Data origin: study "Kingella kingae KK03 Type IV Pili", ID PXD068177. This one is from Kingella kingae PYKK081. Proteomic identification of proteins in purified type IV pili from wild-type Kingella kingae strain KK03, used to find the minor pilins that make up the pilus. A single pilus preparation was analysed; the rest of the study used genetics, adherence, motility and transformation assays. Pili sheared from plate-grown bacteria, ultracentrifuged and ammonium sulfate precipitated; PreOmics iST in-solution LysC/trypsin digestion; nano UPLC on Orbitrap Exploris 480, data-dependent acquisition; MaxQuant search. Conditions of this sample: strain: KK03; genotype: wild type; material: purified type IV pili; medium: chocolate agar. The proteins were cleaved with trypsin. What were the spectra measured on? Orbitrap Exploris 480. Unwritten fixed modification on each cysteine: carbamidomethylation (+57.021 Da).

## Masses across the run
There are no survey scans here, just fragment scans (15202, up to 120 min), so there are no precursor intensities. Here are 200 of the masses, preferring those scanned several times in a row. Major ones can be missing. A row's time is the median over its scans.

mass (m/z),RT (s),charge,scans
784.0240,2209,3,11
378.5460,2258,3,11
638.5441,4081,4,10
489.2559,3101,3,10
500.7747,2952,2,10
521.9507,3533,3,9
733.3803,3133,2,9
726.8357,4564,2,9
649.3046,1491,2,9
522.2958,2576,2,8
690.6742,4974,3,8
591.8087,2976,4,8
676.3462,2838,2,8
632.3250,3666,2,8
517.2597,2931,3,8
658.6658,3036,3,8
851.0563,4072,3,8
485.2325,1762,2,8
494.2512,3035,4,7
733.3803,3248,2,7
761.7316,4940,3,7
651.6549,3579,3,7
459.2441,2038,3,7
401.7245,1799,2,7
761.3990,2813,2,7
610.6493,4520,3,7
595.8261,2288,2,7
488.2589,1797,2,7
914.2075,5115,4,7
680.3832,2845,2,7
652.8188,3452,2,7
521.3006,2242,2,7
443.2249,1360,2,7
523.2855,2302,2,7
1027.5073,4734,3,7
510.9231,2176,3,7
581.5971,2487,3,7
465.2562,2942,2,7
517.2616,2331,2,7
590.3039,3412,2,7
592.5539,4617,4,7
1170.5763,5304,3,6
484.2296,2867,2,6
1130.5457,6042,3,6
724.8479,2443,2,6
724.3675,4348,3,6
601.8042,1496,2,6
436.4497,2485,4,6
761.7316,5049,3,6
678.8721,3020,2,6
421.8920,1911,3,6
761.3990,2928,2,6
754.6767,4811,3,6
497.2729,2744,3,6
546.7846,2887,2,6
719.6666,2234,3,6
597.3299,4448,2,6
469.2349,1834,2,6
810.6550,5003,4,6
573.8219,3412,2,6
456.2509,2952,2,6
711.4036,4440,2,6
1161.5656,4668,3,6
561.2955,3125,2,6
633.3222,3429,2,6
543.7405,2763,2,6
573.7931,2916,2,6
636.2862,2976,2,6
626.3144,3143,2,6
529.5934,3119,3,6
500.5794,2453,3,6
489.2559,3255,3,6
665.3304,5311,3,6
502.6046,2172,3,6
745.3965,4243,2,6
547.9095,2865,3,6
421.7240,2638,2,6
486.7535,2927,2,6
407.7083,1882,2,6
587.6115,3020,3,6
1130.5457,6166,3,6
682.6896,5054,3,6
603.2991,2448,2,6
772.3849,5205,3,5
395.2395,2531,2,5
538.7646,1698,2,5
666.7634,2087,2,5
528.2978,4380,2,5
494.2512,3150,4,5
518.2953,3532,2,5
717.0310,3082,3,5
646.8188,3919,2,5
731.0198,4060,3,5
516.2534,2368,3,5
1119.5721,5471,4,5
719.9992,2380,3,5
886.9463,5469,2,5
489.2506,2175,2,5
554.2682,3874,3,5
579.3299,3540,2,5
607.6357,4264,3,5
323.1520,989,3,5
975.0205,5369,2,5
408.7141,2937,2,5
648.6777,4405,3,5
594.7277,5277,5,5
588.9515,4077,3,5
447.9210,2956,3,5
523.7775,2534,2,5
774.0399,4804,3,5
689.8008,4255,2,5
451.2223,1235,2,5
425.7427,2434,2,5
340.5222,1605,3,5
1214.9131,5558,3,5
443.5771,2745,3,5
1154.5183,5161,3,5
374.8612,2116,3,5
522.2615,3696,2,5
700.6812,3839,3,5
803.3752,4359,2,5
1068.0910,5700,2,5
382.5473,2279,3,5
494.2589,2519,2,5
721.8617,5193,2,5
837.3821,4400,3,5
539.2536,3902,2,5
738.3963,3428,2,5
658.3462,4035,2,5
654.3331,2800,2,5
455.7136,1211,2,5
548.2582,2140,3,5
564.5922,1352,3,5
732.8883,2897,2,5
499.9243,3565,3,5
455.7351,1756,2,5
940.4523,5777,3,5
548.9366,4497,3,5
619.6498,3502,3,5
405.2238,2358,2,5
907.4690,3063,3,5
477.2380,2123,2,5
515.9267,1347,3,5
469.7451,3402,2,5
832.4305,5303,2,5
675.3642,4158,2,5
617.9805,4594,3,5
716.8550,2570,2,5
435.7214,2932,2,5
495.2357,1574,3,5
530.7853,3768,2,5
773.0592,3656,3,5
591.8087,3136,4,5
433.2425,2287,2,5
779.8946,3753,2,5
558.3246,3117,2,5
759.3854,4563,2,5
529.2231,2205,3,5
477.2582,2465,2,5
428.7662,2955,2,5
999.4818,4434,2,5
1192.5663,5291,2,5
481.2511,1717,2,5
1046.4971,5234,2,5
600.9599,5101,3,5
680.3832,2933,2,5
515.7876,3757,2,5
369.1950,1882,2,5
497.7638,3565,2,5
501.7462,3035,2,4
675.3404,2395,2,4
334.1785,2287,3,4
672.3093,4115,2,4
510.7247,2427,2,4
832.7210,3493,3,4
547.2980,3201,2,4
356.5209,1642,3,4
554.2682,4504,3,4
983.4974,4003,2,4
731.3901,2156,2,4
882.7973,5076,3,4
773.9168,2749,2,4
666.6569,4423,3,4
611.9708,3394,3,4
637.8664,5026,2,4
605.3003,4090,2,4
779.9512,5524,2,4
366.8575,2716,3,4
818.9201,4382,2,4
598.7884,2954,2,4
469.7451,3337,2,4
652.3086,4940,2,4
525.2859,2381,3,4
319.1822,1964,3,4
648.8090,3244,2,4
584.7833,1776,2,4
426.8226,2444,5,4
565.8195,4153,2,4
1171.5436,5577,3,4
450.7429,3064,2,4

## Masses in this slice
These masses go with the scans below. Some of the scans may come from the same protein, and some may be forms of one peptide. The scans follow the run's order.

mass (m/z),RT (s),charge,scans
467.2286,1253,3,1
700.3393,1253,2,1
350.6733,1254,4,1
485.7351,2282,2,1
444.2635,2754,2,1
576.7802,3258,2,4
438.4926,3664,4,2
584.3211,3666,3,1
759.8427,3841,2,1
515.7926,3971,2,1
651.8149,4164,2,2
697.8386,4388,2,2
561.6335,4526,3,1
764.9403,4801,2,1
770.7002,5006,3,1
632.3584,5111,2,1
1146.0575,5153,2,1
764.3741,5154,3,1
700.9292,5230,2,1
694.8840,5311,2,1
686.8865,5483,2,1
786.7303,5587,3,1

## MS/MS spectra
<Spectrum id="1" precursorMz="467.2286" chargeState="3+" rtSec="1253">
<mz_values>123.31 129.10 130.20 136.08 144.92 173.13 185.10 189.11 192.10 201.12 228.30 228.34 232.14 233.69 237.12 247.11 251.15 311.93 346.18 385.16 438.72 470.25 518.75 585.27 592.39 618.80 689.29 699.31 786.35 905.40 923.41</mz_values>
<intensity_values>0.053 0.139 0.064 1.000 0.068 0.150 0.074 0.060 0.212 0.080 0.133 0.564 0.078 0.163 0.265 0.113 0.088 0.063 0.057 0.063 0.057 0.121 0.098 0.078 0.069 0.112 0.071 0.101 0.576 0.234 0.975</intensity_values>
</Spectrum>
Fragment assignments:
| m/z | ion |
|---|---|
| 232.14 | y2 +GR |
| 185.10 | y3++ +H |
| 470.25 | y4 +T |
| 585.27 | y5 +D |
| 699.31 | y6 +N |
| 786.35 | y7 +S |
| 923.41 | y8 +H |
| 518.75 | y9++ +I |
| 618.80 | y11++ +TV |
| 385.16 | y7-NH3++ |
| 905.40 | y8-H2O |
| 247.11 | b2-H2O |
| 346.18 | b3-H2O |
| 237.12 | a2 |
| 173.13 | int(TV-CO) |
| 201.12 | int(TV) |
| 251.15 | int(IH) |
| 136.08 | imm. Y |
Best match: YTVIHSNDTHGR (very strong)
Source protein: Bifunctional UDP-sugar hydrolase/5'-nucleotidase periplasmic (ushA, A0AAX2J872)

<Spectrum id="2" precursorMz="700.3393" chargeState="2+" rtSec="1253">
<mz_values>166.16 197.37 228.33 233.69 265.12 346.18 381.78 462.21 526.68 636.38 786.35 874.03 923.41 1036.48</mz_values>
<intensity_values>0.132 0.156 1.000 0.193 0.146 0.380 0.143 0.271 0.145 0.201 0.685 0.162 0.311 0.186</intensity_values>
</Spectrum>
Fragment assignments:
| m/z | ion |
|---|---|
| 786.35 | y7 |
| 923.41 | y8 +H |
| 462.21 | y8++ |
| 1036.48 | y9 +I |
| 265.12 | b2 +YT |
| 346.18 | b3-H2O |
Best match: YTVIHSNDTHGR (strong)
Source protein: Bifunctional UDP-sugar hydrolase/5'-nucleotidase periplasmic (ushA, A0AAX2J872)

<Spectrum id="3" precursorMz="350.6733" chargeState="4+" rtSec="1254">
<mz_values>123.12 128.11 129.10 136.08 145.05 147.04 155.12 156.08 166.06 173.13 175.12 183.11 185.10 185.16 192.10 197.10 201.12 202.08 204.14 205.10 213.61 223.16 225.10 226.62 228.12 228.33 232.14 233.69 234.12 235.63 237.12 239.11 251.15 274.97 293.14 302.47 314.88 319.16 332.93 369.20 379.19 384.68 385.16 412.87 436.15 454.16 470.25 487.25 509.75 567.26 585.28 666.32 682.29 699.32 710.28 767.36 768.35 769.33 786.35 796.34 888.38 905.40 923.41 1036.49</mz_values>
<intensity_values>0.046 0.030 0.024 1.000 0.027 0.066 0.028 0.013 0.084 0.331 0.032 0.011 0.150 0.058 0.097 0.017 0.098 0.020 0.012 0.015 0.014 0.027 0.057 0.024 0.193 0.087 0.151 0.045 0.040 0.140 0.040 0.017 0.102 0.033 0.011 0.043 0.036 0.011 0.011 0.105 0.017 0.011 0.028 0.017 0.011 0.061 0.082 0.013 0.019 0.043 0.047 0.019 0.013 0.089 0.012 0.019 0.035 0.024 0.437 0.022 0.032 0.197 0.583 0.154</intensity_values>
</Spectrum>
Same neutral mass as scan 2, in a different charge state and at about the same time. The peaks in common include that scan's y7, y8 and y9.
Fragment assignments:
| m/z | ion |
|---|---|
| 175.12 | y1 +R |
| 232.14 | y2 +G |
| 369.20 | y3 +H |
| 185.10 | y3++ |
| 470.25 | y4 +T |
| 235.63 | y4++ |
| 585.28 | y5 +D |
| 293.14 | y5++ |
| 699.32 | y6 +N |
| 786.35 | y7 +S |
| 923.41 | y8 +H |
| 1036.49 | y9 +I |
| 379.19 | y10+++ +V |
| 412.87 | y11+++ +T |
| 226.62 | y4-H2O++ |
| 682.29 | y6-NH3 |
| 385.16 | y7-NH3++ |
| 905.40 | y8-H2O |
| 509.75 | y9-H2O++ |
| 237.12 | a2 |
| 173.13 | int(TV-CO) |
| 183.11 | int(TV-H2O) |
| 197.10 | int(HS-CO) |
| 201.12 | int(TV) |
| 202.08 | int(SN) |
| 223.16 | int(IH-CO) |
| 225.10 | int(HS) |
| 239.11 | int(TH) |
| 251.15 | int(IH) |
| 136.08 | imm. Y |
Best match: YTVIHSNDTHGR (very strong)
Source protein: Bifunctional UDP-sugar hydrolase/5'-nucleotidase periplasmic (ushA, A0AAX2J872)

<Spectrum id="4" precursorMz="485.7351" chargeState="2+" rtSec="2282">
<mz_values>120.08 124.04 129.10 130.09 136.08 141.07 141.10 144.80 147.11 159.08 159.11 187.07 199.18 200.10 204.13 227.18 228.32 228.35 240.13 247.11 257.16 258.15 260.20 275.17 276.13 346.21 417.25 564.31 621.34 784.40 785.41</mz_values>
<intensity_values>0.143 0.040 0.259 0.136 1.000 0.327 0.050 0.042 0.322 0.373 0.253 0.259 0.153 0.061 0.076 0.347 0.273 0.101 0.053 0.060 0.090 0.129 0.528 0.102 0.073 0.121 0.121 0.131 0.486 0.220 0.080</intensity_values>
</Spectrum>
Fragment assignments:
| m/z | ion |
|---|---|
| 147.11 | y1 +K |
| 275.17 | y2 +Q |
| 346.21 | y3 +A |
| 417.25 | y4 +A |
| 564.31 | y5 +F |
| 621.34 | y6 +G |
| 784.40 | y7 +Y |
| 187.07 | b2 +GE |
| 129.10 | y1-H2O |
| 130.09 | y1-NH3 |
| 257.16 | y2-H2O |
| 258.15 | y2-NH3 |
| 159.08 | a2 |
| 200.10 | int(AQ) |
| 276.13 | int(GFA) |
| 120.08 | imm. F |
| 136.08 | imm. Y |
Best match: GEYGFAAQK (very strong)
Source protein: Bifunctional UDP-sugar hydrolase/5'-nucleotidase periplasmic (ushA, A0AAX2J872)

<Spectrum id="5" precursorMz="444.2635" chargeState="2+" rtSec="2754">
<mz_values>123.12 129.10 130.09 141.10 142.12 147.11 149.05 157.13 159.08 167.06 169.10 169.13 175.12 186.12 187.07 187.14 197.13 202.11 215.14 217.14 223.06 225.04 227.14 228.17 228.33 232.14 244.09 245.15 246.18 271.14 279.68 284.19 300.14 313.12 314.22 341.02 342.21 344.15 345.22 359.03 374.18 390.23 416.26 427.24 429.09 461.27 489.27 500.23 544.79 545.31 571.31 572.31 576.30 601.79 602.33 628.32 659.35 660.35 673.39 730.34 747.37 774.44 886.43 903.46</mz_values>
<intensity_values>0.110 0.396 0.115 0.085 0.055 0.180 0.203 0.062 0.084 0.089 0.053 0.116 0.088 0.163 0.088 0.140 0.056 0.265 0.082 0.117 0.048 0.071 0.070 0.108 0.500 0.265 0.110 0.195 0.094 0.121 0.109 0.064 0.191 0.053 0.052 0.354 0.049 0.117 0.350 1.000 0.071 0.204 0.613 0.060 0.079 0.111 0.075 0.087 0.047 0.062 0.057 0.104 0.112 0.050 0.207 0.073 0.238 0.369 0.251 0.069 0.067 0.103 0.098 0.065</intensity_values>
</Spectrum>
Fragment assignments:
| m/z | ion |
|---|---|
| 147.11 | y1 +K |
| 246.18 | y2 +V |
| 489.27 | y4 +DQ |
| 673.39 | y6 +AL |
| 774.44 | y7 +T |
| 215.14 | b2 +LT |
| 129.10 | y1-H2O |
| 130.09 | y1-NH3 |
| 197.13 | b2-H2O |
| 187.14 | a2 |
Best match: LTALDQVK (moderate)
Source protein: D-methionine-binding lipoprotein metQ (metQ, A0AAX2J3B4), if the peptide is right
Probably co-isolated: VKVDEVGGEALGR [z=3] - y1 175.12, b2 228.17, y2 232.14, y3 345.22, y4 416.26, y5 545.31, b5 571.31, y6 602.33, y7 659.35

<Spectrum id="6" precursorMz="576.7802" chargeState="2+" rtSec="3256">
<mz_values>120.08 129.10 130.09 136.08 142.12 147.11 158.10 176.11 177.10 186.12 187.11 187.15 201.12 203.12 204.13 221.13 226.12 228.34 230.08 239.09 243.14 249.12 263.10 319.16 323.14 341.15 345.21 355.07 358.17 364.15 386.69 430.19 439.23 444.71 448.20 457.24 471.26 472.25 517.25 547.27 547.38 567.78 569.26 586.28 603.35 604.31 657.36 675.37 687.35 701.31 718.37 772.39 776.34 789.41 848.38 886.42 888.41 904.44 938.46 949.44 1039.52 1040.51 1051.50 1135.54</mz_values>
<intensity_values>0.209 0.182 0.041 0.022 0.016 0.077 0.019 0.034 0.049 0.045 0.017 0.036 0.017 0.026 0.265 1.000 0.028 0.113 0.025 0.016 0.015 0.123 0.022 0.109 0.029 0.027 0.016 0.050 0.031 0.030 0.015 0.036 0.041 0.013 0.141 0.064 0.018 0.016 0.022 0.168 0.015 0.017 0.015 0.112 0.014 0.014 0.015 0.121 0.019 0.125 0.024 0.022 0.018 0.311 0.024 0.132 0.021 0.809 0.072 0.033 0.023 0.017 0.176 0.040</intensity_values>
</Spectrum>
Fragment assignments: no ion series assigned
Best match: unidentified

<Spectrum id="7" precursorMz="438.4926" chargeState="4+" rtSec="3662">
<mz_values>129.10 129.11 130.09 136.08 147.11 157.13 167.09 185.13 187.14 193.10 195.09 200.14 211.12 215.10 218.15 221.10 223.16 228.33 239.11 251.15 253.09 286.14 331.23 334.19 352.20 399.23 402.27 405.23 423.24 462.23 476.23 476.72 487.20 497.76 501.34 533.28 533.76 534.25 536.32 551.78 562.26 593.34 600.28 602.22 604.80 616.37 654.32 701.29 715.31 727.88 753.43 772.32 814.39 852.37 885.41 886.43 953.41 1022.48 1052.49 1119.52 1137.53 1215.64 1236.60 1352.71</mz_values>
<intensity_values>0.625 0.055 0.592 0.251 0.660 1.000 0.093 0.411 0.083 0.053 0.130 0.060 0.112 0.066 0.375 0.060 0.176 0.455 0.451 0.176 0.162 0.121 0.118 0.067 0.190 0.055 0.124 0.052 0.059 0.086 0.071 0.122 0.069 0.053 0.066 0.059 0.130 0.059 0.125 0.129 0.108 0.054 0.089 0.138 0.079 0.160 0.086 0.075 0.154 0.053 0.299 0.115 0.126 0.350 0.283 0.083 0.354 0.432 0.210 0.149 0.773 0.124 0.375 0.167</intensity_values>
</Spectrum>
Fragment assignments:
| m/z | ion |
|---|---|
| 147.11 | y1 +K |
| 218.15 | y2 +A |
| 331.23 | y3 +L |
| 402.27 | y4 +A |
| 501.34 | y5 +V |
| 616.37 | y6 +D |
| 753.43 | y7 +H |
| 551.78 | y10++ +GYE |
| 1215.64 | y11 +L |
| 1352.71 | y12 +H |
| 185.13 | b2 +IA |
| 536.32 | b5 +LTH |
| 129.10 | y1-H2O |
| 130.09 | y1-NH3 |
| 200.14 | y2-H2O |
| 157.13 | a2 |
| 286.14 | int(DVA) |
| 334.19 | int(LTH-H2O) |
| 352.20 | int(LTH) |
| 423.24 | int(ALTH) |
| 487.20 | int(GYEH) |
| 136.08 | imm. Y |
Best match: IALTHLGYEHDVALAK (very strong)
Source protein: Bifunctional UDP-sugar hydrolase/5'-nucleotidase periplasmic (ushA, A0AAX2J872)

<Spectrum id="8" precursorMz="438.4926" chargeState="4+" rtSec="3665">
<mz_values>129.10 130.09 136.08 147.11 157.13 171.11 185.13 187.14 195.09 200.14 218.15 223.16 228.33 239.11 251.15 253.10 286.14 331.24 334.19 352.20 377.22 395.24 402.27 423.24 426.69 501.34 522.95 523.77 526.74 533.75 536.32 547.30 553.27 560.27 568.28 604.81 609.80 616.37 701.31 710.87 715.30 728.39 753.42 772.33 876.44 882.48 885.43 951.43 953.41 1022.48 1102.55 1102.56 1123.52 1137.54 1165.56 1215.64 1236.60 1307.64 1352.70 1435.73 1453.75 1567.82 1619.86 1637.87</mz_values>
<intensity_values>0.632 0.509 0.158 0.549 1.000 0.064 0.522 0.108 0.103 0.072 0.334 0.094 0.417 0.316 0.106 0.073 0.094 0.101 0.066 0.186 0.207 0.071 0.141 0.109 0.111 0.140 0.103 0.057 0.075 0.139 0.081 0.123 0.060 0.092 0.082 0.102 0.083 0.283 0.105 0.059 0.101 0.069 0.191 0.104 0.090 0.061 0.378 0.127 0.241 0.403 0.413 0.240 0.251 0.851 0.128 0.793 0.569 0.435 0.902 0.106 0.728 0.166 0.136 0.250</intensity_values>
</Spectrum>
Same precursor as scan 7 and at about the same time. Recurring here: that scan's y2, y3, y4, y5, y6, y7, y11 and y12.
Fragment assignments:
| m/z | ion |
|---|---|
| 147.11 | y1 +K |
| 218.15 | y2 +A |
| 331.24 | y3 +L |
| 402.27 | y4 +A |
| 501.34 | y5 +V |
| 616.37 | y6 +D |
| 753.42 | y7 +H |
| 377.22 | y7++ |
| 882.48 | y8 +E |
| 1102.55 | y10 +GY |
| 1215.64 | y11 +L |
| 1352.70 | y12 +H |
| 1453.75 | y13 +T |
| 522.95 | y14+++ +L |
| 1637.87 | y15 +A |
| 185.13 | b2 +IA |
| 536.32 | b5 +LTH |
| 710.87 | b13++ |
| 129.10 | y1-H2O |
| 130.09 | y1-NH3 |
| 200.14 | y2-H2O |
| 1435.73 | y13-H2O |
| 1619.86 | y15-H2O |
| 157.13 | a2 |
| 171.11 | int(LG) |
| 223.16 | int(HL-CO) |
| 239.11 | int(TH) |
| 251.15 | int(HL) |
| 253.10 | int(HD) |
| 286.14 | int(DVA) |
| 334.19 | int(LTH-H2O) |
| 352.20 | int(LTH) |
| 423.24 | int(ALTH) |
| 136.08 | imm. Y |
Best match: IALTHLGYEHDVALAK (very strong)
Source protein: Bifunctional UDP-sugar hydrolase/5'-nucleotidase periplasmic (ushA, A0AAX2J872)

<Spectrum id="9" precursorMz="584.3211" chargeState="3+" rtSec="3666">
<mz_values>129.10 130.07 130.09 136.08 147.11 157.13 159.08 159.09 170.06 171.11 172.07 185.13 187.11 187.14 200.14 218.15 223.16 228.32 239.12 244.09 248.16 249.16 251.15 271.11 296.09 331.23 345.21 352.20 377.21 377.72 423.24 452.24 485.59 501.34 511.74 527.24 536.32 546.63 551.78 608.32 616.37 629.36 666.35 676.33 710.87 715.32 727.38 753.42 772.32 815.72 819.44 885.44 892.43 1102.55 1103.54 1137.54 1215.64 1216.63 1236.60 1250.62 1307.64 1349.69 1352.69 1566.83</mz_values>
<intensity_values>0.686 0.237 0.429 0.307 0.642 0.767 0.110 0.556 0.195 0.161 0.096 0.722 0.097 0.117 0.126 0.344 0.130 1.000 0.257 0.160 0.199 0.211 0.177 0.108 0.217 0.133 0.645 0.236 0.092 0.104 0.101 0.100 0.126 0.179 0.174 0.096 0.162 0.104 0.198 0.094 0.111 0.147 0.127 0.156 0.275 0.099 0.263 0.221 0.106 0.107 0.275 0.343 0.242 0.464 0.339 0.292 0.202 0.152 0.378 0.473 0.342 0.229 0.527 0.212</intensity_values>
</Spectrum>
The same neutral mass as scan 7, in a different charge state and at about the same time. Shared peaks include scan 7's y2, y3, y5, y6, y7, y10++, y11 and y12.
Fragment assignments:
| m/z | ion |
|---|---|
| 147.11 | y1 +K |
| 218.15 | y2 +A |
| 331.23 | y3 +L |
| 501.34 | y5 +VA |
| 616.37 | y6 +D |
| 753.42 | y7 +H |
| 377.21 | y7++ |
| 1102.55 | y10 +GYE |
| 551.78 | y10++ |
| 1215.64 | y11 +L |
| 608.32 | y11++ |
| 1352.69 | y12 +H |
| 727.38 | y13++ +T |
| 1566.83 | y14 +L |
| 819.44 | y15++ +A |
| 546.63 | y15+++ |
| 185.13 | b2 +IA |
| 536.32 | b5 +LTH |
| 1250.62 | b11 |
| 1349.69 | b12 +V |
| 710.87 | b13++ +A |
| 129.10 | y1-H2O |
| 130.09 | y1-NH3 |
| 200.14 | y2-H2O |
| 666.35 | b12-H2O++ |
| 157.13 | a2 |
| 171.11 | int(LG) |
| 223.16 | int(HL-CO) |
| 239.12 | int(TH) |
| 251.15 | int(HL) |
| 352.20 | int(LTH) |
| 423.24 | int(ALTH) |
| 136.08 | imm. Y |
Best match: IALTHLGYEHDVALAK (very strong)
Source protein: Bifunctional UDP-sugar hydrolase/5'-nucleotidase periplasmic (ushA, A0AAX2J872)

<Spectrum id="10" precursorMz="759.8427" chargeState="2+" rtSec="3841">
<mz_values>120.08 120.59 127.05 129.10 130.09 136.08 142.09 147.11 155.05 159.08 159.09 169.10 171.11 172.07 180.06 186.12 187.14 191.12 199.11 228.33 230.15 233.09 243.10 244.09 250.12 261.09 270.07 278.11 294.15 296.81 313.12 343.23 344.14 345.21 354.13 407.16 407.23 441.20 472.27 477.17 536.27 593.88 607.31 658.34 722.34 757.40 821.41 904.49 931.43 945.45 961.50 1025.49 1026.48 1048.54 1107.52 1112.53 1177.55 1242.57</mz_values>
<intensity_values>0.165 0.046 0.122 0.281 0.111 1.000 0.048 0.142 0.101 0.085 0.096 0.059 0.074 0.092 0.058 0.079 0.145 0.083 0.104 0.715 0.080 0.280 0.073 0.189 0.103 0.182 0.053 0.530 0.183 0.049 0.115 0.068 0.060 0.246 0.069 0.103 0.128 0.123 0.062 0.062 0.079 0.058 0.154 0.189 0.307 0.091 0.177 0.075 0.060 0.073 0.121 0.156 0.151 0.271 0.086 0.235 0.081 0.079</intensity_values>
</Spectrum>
Fragment assignments:
| m/z | ion |
|---|---|
| 147.11 | y1 +K |
| 294.15 | y2 +M[+15.9949] |
| 407.23 | y3 +I |
| 536.27 | y4 +E |
| 607.31 | y5 +A |
| 722.34 | y6 +D |
| 821.41 | y7 +V |
| 1025.49 | y9 +GF |
| 1112.53 | y10 +S |
| 278.11 | b2 +YN |
| 407.16 | b3 +E |
| 129.10 | y1-H2O |
| 130.09 | y1-NH3 |
| 230.15 | y2-CH4SO |
| 343.23 | y3-CH4SO |
| 658.34 | y6-CH4SO |
| 961.50 | y9-CH4SO |
| 1048.54 | y10-CH4SO |
| 261.09 | b2-NH3 |
| 477.17 | b4-NH3 |
| 250.12 | a2 |
| 244.09 | int(NE) |
| 120.08 | imm. F |
| 136.08 | imm. Y |
Best match: YNESGFVDAEIM[+15.9949]K (very strong)
Source protein: Bifunctional UDP-sugar hydrolase/5'-nucleotidase periplasmic (ushA, A0AAX2J872)

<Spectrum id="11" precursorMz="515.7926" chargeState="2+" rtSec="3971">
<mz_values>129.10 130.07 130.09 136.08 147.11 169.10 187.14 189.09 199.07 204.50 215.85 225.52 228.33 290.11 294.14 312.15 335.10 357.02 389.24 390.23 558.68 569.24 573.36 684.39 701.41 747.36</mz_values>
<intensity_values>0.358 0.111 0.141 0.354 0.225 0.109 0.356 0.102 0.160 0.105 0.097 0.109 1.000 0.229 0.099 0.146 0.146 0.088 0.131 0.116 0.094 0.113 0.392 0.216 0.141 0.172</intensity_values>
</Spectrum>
Fragment assignments:
| m/z | ion |
|---|---|
| 147.11 | y1 +K |
| 389.24 | y3 +LE |
| 573.36 | y5 +AI |
| 701.41 | y6 +Q |
| 129.10 | y1-H2O |
| 130.09 | y1-NH3 |
| 684.39 | y6-NH3 |
| 199.07 | b2-H2O |
| 312.15 | b3-H2O |
| 189.09 | a2 |
Best match: ESIQAILEK (strong)
Source protein: D-methionine-binding lipoprotein metQ (metQ, A0AAX2J3B4)

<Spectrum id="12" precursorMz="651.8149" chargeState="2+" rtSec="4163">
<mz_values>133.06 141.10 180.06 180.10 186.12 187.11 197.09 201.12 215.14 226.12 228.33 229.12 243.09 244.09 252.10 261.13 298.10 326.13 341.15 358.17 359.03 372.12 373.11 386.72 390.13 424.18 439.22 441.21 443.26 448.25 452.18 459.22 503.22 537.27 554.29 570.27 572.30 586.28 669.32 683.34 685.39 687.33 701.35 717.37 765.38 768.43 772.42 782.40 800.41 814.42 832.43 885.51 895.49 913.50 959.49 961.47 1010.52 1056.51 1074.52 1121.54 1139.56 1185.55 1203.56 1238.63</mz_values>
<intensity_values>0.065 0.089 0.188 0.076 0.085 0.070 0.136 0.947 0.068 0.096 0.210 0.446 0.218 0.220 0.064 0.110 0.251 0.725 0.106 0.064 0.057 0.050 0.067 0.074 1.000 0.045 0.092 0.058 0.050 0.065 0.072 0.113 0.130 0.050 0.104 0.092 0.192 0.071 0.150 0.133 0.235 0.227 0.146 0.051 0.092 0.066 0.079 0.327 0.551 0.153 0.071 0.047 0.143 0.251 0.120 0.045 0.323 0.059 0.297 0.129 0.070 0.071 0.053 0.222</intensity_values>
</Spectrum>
Fragment assignments:
| m/z | ion |
|---|---|
| 133.06 | y1 +N |
| 959.49 | y7 |
| 1074.52 | y8 +D |
| 1203.56 | y9 +E |
| 229.12 | b2 +VE |
| 1056.51 | y8-H2O |
| 1185.55 | y9-H2O |
| 326.13 | b3-H2O |
| 201.12 | a2 |
Best match: VEDWIHAYRN (weak)
Source protein: 2,3-bisphosphoglycerate-dependent phosphoglycerate mutase (gpmA_1, A0AAX2J291), if the peptide is right

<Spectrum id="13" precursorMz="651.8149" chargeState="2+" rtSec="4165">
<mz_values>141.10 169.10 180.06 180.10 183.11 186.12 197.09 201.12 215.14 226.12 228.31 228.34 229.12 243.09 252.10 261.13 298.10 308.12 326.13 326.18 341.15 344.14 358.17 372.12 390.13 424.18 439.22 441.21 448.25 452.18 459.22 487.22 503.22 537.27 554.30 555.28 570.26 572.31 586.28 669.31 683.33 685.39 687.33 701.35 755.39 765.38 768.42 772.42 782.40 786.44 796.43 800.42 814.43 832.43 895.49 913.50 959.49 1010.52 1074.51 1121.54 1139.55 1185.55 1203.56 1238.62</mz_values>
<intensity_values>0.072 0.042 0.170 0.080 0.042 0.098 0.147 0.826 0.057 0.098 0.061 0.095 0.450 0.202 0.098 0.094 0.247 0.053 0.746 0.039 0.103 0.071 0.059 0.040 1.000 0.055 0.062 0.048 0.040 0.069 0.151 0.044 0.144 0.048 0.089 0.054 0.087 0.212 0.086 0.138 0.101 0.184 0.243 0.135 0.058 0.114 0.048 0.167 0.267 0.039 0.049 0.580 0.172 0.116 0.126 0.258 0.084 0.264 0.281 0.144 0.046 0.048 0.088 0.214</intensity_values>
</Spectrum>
Fragment assignments:
| m/z | ion |
|---|---|
| 959.49 | y7 |
| 1074.51 | y8 +D |
| 1203.56 | y9 +E |
| 229.12 | b2 +VE |
| 1185.55 | y9-H2O |
| 326.13 | b3-H2O |
| 201.12 | a2 |
Best match: VEDWIHAYRN (weak)
Source protein: 2,3-bisphosphoglycerate-dependent phosphoglycerate mutase (gpmA_1, A0AAX2J291), if the peptide is right

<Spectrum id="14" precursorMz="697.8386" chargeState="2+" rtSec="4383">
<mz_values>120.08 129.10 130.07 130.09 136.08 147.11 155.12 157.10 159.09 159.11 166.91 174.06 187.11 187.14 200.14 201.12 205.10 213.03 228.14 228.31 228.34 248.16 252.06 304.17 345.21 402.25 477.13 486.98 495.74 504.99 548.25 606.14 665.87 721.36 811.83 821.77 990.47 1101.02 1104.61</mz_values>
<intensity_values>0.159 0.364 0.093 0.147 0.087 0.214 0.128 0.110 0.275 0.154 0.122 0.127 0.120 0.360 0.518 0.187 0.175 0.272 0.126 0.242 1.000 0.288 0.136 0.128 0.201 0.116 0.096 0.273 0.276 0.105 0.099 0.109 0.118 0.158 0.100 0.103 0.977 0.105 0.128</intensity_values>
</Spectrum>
Fragment assignments:
| m/z | ion |
|---|---|
| 402.25 | y3 +QVR |
| 721.36 | y6 +FGD |
| 990.47 | y9 +PGD |
| 495.74 | y9++ |
| 205.10 | b2 +FG |
| 304.17 | b3 +V |
| 120.08 | imm. F |
Best match: FGVTPGDFGDQVR (strong)
Source protein: D-methionine-binding lipoprotein metQ (metQ, A0AAX2J3B4)

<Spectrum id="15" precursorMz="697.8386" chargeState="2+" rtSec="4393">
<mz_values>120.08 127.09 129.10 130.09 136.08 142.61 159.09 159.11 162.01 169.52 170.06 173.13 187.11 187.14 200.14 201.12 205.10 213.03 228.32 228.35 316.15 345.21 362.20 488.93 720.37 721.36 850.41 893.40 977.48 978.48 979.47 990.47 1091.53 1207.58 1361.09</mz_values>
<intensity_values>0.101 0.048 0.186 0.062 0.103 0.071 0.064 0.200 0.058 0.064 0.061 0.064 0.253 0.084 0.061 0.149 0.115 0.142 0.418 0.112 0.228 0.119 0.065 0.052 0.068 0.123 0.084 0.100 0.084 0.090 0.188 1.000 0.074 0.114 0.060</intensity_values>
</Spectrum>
The same precursor as scan 14 and at about the same time. Shared peaks include scan 14's b2, y6 and y9.
Fragment assignments:
| m/z | ion |
|---|---|
| 721.36 | y6 |
| 893.40 | y8 +GD |
| 990.47 | y9 +P |
| 1091.53 | y10 +T |
| 205.10 | b2 +FG |
| 120.08 | imm. F |
Best match: FGVTPGDFGDQVR (strong)
Source protein: D-methionine-binding lipoprotein metQ (metQ, A0AAX2J3B4)

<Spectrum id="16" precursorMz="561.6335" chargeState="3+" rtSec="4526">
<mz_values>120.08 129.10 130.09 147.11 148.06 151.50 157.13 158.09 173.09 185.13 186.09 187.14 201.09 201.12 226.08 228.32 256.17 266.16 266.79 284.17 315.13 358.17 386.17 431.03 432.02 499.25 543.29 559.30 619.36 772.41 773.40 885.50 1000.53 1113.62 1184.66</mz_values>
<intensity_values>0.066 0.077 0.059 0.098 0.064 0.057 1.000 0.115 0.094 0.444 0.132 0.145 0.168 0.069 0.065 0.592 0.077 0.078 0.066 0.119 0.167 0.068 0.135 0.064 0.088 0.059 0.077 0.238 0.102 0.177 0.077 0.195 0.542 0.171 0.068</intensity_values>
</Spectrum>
Fragment assignments:
| m/z | ion |
|---|---|
| 147.11 | y1 +K |
| 284.17 | y2 +H |
| 559.30 | y4 +FQ |
| 772.41 | y6 +NV |
| 885.50 | y7 +I |
| 1000.53 | y8 +D |
| 1113.62 | y9 +I |
| 1184.66 | y10 +A |
| 185.13 | b2 +AL |
| 256.17 | b3 +A |
| 499.25 | b5 +EN |
| 129.10 | y1-H2O |
| 130.09 | y1-NH3 |
| 266.16 | y2-H2O |
| 157.13 | a2 |
| 158.09 | int(NA-CO) |
| 173.09 | int(AE-CO) |
| 186.09 | int(NA) |
| 201.09 | int(AE) |
| 315.13 | int(AEN) |
| 386.17 | int(AENA) |
| 120.08 | imm. F |
Best match: ALAENAIDINVFQHK (very strong)
Source protein: D-methionine-binding lipoprotein metQ (metQ, A0AAX2J3B4)

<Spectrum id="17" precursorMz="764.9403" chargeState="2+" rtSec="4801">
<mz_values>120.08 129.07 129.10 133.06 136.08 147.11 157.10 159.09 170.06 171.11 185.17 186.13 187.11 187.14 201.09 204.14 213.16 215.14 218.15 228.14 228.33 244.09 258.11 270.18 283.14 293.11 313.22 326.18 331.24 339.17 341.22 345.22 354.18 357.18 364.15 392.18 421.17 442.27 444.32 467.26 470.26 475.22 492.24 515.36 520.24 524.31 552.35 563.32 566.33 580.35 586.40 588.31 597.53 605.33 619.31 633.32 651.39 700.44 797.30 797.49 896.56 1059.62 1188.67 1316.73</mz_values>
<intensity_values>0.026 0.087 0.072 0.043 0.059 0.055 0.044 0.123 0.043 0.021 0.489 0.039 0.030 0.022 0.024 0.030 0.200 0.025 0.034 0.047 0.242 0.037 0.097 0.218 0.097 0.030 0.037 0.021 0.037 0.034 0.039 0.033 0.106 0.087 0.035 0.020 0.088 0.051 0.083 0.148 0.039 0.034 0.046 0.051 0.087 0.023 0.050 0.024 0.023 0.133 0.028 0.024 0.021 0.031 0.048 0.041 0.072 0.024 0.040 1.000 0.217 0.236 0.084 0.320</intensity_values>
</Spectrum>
Fragment assignments:
| m/z | ion |
|---|---|
| 147.11 | y1 +K |
| 218.15 | y2 +A |
| 331.24 | y3 +L |
| 444.32 | y4 +L |
| 515.36 | y5 +A |
| 586.40 | y6 +A |
| 700.44 | y7 +N |
| 797.49 | y8 +P |
| 896.56 | y9 +V |
| 1059.62 | y10 +Y |
| 1188.67 | y11 +E |
| 1316.73 | y13 +GA |
| 213.16 | b2 +IV |
| 270.18 | b3 +G |
| 341.22 | b4 +A |
| 470.26 | b5 +E |
| 633.32 | b6 +Y |
| 129.10 | y1-H2O |
| 313.22 | y3-H2O |
| 185.17 | a2 |
| 442.27 | a5 |
| 605.33 | a6 |
| 129.07 | int(GA) |
| 157.10 | int(VG) |
| 201.09 | int(AE) |
| 228.14 | int(VGA) |
| 258.11 | int(GAE) |
| 283.14 | int(PNA) |
| 293.11 | int(EY) |
| 354.18 | int(PNAA) |
| 357.18 | int(VGAE) |
| 364.15 | int(AEY) |
| 392.18 | int(EYV) |
| 421.17 | int(GAEY) |
| 467.26 | int(PNAAL) |
| 580.35 | int(PNAALL) |
| 136.08 | imm. Y |
Best match: IVGAEYVPNAALLAK (very strong)
Source protein: Bifunctional UDP-sugar hydrolase/5'-nucleotidase periplasmic (ushA, A0AAX2J872)

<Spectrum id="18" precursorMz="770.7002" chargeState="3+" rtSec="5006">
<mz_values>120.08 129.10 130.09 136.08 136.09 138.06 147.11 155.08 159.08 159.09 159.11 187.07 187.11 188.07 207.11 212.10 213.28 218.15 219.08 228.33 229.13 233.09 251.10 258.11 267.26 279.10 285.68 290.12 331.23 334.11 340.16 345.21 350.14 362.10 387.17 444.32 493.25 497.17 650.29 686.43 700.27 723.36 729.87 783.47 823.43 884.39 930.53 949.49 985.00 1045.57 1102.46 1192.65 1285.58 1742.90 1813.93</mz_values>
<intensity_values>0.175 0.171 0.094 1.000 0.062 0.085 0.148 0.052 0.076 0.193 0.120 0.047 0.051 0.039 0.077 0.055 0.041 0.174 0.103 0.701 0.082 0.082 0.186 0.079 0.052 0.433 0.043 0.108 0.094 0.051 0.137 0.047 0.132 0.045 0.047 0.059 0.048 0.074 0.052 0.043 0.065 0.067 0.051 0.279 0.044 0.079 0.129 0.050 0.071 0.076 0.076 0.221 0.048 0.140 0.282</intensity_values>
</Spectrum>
Fragment assignments:
| m/z | ion |
|---|---|
| 147.11 | y1 +K |
| 218.15 | y2 +A |
| 331.23 | y3 +L |
| 444.32 | y4 +L |
| 783.47 | y7 +PNQ |
| 930.53 | y8 +F |
| 1045.57 | y9 +D |
| 1192.65 | y10 +F |
| 729.87 | y12++ +HE |
| 1742.90 | y15 +LGN |
| 1813.93 | y16 +A |
| 279.10 | b2 +YD |
| 350.14 | b3 +A |
| 497.17 | b4 +M[+15.9949] |
| 129.10 | y1-H2O |
| 130.09 | y1-NH3 |
| 251.10 | a2 |
| 159.08 | int(DA-CO) |
| 187.07 | int(DA) |
| 212.10 | int(PN) |
| 219.08 | int(AM[+15.9949]) |
| 290.12 | int(AM[+15.9949]A) |
| 334.11 | int(DAM[+15.9949]) |
| 340.16 | int(PNQ) |
| 120.08 | imm. F |
| 136.08 | imm. Y |
Best match: YDAM[+15.9949]ALGNHEFDFPNQLLAK (very strong)
Source protein: Bifunctional UDP-sugar hydrolase/5'-nucleotidase periplasmic (ushA, A0AAX2J872)

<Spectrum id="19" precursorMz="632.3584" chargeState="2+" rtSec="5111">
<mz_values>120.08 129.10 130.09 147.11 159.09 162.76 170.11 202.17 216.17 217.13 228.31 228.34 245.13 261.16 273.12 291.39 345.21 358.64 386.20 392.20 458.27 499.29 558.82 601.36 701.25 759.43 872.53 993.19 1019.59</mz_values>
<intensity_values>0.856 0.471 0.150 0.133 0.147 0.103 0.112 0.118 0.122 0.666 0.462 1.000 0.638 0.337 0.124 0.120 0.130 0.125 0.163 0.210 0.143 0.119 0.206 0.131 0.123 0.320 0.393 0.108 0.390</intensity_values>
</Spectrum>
Fragment assignments:
| m/z | ion |
|---|---|
| 147.11 | y1 +K |
| 261.16 | y2 +N |
| 601.36 | y5 +NII |
| 759.43 | y7 +SA |
| 872.53 | y8 +L |
| 1019.59 | y9 +F |
| 558.82 | y10++ +P |
| 245.13 | b2 +FP |
| 392.20 | b3 +F |
| 129.10 | y1-H2O |
| 130.09 | y1-NH3 |
| 217.13 | a2 |
| 273.12 | int(SAN) |
| 386.20 | int(LSAN) |
| 120.08 | imm. F |
Best match: FPFLSANIINK (very strong)
Source protein: Bifunctional UDP-sugar hydrolase/5'-nucleotidase periplasmic (ushA, A0AAX2J872)

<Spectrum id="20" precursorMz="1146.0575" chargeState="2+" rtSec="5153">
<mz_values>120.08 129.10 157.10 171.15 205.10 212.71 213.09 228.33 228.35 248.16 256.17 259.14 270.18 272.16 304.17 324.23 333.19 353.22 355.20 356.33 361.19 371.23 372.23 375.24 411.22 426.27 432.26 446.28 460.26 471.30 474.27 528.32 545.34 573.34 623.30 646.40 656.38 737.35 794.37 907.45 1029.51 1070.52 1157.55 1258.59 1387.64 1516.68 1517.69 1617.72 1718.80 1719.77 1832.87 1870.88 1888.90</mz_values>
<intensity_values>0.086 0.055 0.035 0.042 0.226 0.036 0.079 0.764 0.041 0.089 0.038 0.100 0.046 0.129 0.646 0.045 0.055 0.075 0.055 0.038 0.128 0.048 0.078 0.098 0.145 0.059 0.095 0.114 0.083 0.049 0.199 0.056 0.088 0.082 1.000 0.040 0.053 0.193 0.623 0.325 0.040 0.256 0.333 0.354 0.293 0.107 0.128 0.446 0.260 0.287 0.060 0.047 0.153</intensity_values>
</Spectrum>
Fragment assignments:
| m/z | ion |
|---|---|
| 248.16 | y2 +TK |
| 411.22 | y3 +Y |
| 623.30 | y5 +PD |
| 737.35 | y6 +N |
| 794.37 | y7 +G |
| 907.45 | y8 +L |
| 1070.52 | y9 +Y |
| 1157.55 | y10 +S |
| 1258.59 | y11 +T |
| 1387.64 | y12 +E |
| 1516.68 | y13 +E |
| 1617.72 | y14 +T |
| 1718.80 | y15 +T |
| 1888.90 | y17 +GL |
| 205.10 | b2 +FG |
| 304.17 | b3 +V |
| 460.26 | b5 +VG |
| 573.34 | b6 +L |
| 129.10 | y1-H2O |
| 1870.88 | y17-H2O |
| 656.38 | b7-H2O |
| 432.26 | a5 |
| 545.34 | a6 |
| 157.10 | int(GV) |
| 213.09 | int(PD) |
| 256.17 | int(GVV) |
| 270.18 | int(VGL) |
| 272.16 | int(GLT) |
| 371.23 | int(VGLT) |
| 120.08 | imm. F |
| 1517.69 | y13 13C |
Best match: FGVVGLTTEETSYLGNPDYTK (very strong)
Source protein: Bifunctional UDP-sugar hydrolase/5'-nucleotidase periplasmic (ushA, A0AAX2J872)

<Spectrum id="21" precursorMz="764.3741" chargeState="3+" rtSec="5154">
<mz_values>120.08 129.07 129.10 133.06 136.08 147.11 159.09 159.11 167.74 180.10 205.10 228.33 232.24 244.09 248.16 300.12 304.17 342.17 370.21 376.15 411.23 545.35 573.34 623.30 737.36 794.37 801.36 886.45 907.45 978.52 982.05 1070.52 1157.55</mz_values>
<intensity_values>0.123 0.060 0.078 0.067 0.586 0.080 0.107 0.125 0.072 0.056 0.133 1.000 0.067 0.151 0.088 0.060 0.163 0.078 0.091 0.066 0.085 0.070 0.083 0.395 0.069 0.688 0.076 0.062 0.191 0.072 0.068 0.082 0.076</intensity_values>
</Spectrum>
The same neutral mass as scan 20, in a different charge state and at about the same time. Recurring here: scan 20's y2, y3, y5, y6, y7, y8, y9 and y10.
Fragment assignments:
| m/z | ion |
|---|---|
| 147.11 | y1 +K |
| 248.16 | y2 +T |
| 411.23 | y3 +Y |
| 623.30 | y5 +PD |
| 737.36 | y6 +N |
| 794.37 | y7 +G |
| 907.45 | y8 +L |
| 1070.52 | y9 +Y |
| 1157.55 | y10 +S |
| 205.10 | b2 +FG |
| 304.17 | b3 +V |
| 573.34 | b6 +VGL |
| 129.10 | y1-H2O |
| 545.35 | a6 |
| 376.15 | int(PDY) |
| 120.08 | imm. F |
| 136.08 | imm. Y |
Best match: FGVVGLTTEETSYLGNPDYTK (very strong)
Source protein: Bifunctional UDP-sugar hydrolase/5'-nucleotidase periplasmic (ushA, A0AAX2J872)

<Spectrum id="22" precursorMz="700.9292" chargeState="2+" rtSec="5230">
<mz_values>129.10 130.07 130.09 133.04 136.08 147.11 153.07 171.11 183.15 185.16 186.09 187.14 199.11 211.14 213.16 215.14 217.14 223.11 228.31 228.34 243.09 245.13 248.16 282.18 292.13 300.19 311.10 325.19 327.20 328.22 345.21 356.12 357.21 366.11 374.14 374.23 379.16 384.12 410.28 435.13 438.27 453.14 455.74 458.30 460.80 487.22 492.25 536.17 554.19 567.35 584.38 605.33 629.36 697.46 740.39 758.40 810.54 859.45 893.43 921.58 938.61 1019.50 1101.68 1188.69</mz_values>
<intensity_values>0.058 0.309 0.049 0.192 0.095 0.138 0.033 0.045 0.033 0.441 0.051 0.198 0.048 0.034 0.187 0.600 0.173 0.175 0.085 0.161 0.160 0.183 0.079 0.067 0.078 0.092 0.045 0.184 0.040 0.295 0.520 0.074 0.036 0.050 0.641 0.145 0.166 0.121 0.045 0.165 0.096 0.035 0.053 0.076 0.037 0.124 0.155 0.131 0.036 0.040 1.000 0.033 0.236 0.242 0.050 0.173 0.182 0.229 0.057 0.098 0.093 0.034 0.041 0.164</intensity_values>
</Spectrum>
Fragment assignments:
| m/z | ion |
|---|---|
| 147.11 | y1 +K |
| 374.23 | y3 +NL |
| 584.38 | y5 +PI |
| 697.46 | y6 +I |
| 810.54 | y7 +L |
| 938.61 | y8 +Q |
| 1101.68 | y9 +Y |
| 1188.69 | y10 +S |
| 213.16 | b2 +LV |
| 300.19 | b3 +S |
| 129.10 | y1-H2O |
| 130.09 | y1-NH3 |
| 357.21 | y3-NH3 |
| 567.35 | y5-NH3 |
| 921.58 | y8-NH3 |
| 282.18 | b3-H2O |
| 185.16 | a2 |
| 325.19 | int(PIN) |
| 379.16 | int(SYQ) |
| 438.27 | int(IPIN) |
| 492.25 | int(SYQL) |
| 136.08 | imm. Y |
Best match: LVSYQLIPINLK (very strong)
Source protein: Bifunctional UDP-sugar hydrolase/5'-nucleotidase periplasmic (ushA, A0AAX2J872)

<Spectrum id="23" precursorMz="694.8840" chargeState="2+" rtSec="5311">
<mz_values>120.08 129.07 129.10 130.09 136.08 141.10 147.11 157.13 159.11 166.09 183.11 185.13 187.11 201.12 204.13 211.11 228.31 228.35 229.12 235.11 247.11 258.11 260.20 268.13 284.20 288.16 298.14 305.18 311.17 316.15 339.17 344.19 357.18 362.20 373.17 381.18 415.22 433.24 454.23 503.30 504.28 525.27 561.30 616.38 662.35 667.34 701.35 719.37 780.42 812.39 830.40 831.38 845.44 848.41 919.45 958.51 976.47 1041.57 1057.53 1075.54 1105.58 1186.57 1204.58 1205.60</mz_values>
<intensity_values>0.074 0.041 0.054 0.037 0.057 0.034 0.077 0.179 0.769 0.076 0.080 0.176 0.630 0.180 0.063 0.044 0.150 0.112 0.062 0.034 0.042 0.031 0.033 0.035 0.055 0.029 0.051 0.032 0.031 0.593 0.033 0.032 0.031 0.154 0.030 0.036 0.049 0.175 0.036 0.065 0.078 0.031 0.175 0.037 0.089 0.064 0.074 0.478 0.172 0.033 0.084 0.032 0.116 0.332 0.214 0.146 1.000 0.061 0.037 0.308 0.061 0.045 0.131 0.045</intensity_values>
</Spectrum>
Fragment assignments:
| m/z | ion |
|---|---|
| 147.11 | y1 +K |
| 260.20 | y2 +I |
| 503.30 | y4 +GW |
| 616.38 | y5 +L |
| 845.44 | y7 +ND |
| 1105.58 | y9 +M[+15.9949]L |
| 185.13 | b2 +AL |
| 284.20 | b3 +V |
| 129.10 | y1-H2O |
| 130.09 | y1-NH3 |
| 1041.57 | y9-CH4SO |
| 157.13 | a2 |
Best match: ALVM[+15.9949]LNDLGWIK (strong)
Source protein: D-methionine-binding lipoprotein metQ (metQ, A0AAX2J3B4)
Probably co-isolated: SVEVGAEGTGAAGTGK [z=2] - b2 187.11, y2 204.13, y3 305.18, b3 316.15, y4 362.20, b4 415.22, y5 433.24, y6 504.28, y7 561.30, y8 662.35, y9 719.37, y10 848.41, y11 919.45, y12 976.47, y13 1075.54, y14 1204.58

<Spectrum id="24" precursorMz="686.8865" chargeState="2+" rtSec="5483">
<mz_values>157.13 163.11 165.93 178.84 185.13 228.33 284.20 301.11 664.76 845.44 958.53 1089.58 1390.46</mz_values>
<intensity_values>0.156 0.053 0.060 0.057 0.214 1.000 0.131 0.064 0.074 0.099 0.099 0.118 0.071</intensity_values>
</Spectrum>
Against scan 23, this peptide measures about 16.00 Da lighter. Recurring here: that scan's b2, b3 and y7. Shifted by that mass: that scan's y9 to 1089.58.
Fragment assignments:
| m/z | ion |
|---|---|
| 845.44 | y7 |
| 958.53 | y8 +L |
| 1089.58 | y9 +M |
| 185.13 | b2 +AL |
| 284.20 | b3 +V |
| 157.13 | a2 |
Best match: ALVMLNDLGWIK (strong)
Source protein: D-methionine-binding lipoprotein metQ (metQ, A0AAX2J3B4)

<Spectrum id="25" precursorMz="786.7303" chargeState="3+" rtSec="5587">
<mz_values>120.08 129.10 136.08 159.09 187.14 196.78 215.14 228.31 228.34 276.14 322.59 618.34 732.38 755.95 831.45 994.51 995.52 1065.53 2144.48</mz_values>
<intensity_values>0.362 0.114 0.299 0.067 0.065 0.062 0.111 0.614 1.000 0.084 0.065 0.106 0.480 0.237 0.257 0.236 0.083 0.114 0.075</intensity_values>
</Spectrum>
Fragment assignments:
| m/z | ion |
|---|---|
| 618.34 | y5 |
| 732.38 | y6 +N |
| 831.45 | y7 +V |
| 994.51 | y8 +Y |
| 215.14 | b2 +LT |
| 187.14 | a2 |
| 276.14 | int(FQ) |
| 120.08 | imm. F |
| 136.08 | imm. Y |
| 159.09 | imm. W |
Best match: LTETLFQEPSFAYVNWSAVR (strong)
Source protein: D-methionine-binding lipoprotein metQ (metQ, A0AAX2J3B4)

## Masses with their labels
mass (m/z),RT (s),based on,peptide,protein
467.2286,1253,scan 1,YTVIHSNDTHGR,ushA
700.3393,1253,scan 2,YTVIHSNDTHGR,ushA
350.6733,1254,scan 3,YTVIHSNDTHGR,ushA
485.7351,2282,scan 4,GEYGFAAQK,ushA
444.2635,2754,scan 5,LTALDQVK (uncertain),"metQ, if the peptide is right"
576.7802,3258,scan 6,no label,-
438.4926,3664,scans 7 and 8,IALTHLGYEHDVALAK,ushA
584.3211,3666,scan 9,IALTHLGYEHDVALAK,ushA
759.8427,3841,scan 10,YNESGFVDAEIM[+15.9949]K,ushA
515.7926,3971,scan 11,ESIQAILEK,metQ
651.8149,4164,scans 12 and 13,VEDWIHAYRN (uncertain),"2,3-bisphosphoglycerate-dependent phosphoglycerate mutase (A0AAX2J291), if the peptide is right"
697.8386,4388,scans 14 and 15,FGVTPGDFGDQVR,metQ
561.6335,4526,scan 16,ALAENAIDINVFQHK,metQ
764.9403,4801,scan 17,IVGAEYVPNAALLAK,ushA
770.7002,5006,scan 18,YDAM[+15.9949]ALGNHEFDFPNQLLAK,ushA
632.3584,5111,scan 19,FPFLSANIINK,ushA
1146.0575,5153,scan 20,FGVVGLTTEETSYLGNPDYTK,ushA
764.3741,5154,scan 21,FGVVGLTTEETSYLGNPDYTK,ushA
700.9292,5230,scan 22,LVSYQLIPINLK,ushA
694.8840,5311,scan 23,ALVM[+15.9949]LNDLGWIK,metQ
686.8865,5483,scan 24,ALVMLNDLGWIK,metQ
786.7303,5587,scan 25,LTETLFQEPSFAYVNWSAVR,metQ

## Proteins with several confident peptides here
- Scans 1, 2, 3, 4, 7, 8, 9, 10, 17, 18, 19, 20, 21 and 22: 9 peptides of Bifunctional UDP-sugar hydrolase/5'-nucleotidase periplasmic (ushA, A0AAX2J872). These scans cover residues 29-40, 47-55, 104-123, 130-140, 160-180, 207-222, 293-304, 318-332 and 501-513 of its 541 residues.
- Scans 11, 14, 15, 16, 23, 24 and 25: 5 peptides of D-methionine-binding lipoprotein metQ (metQ, A0AAX2J3B4). These scans cover residues 48-69, 88-102, 158-169 and 225-244 of its 304 residues. Scan 5 may belong here too.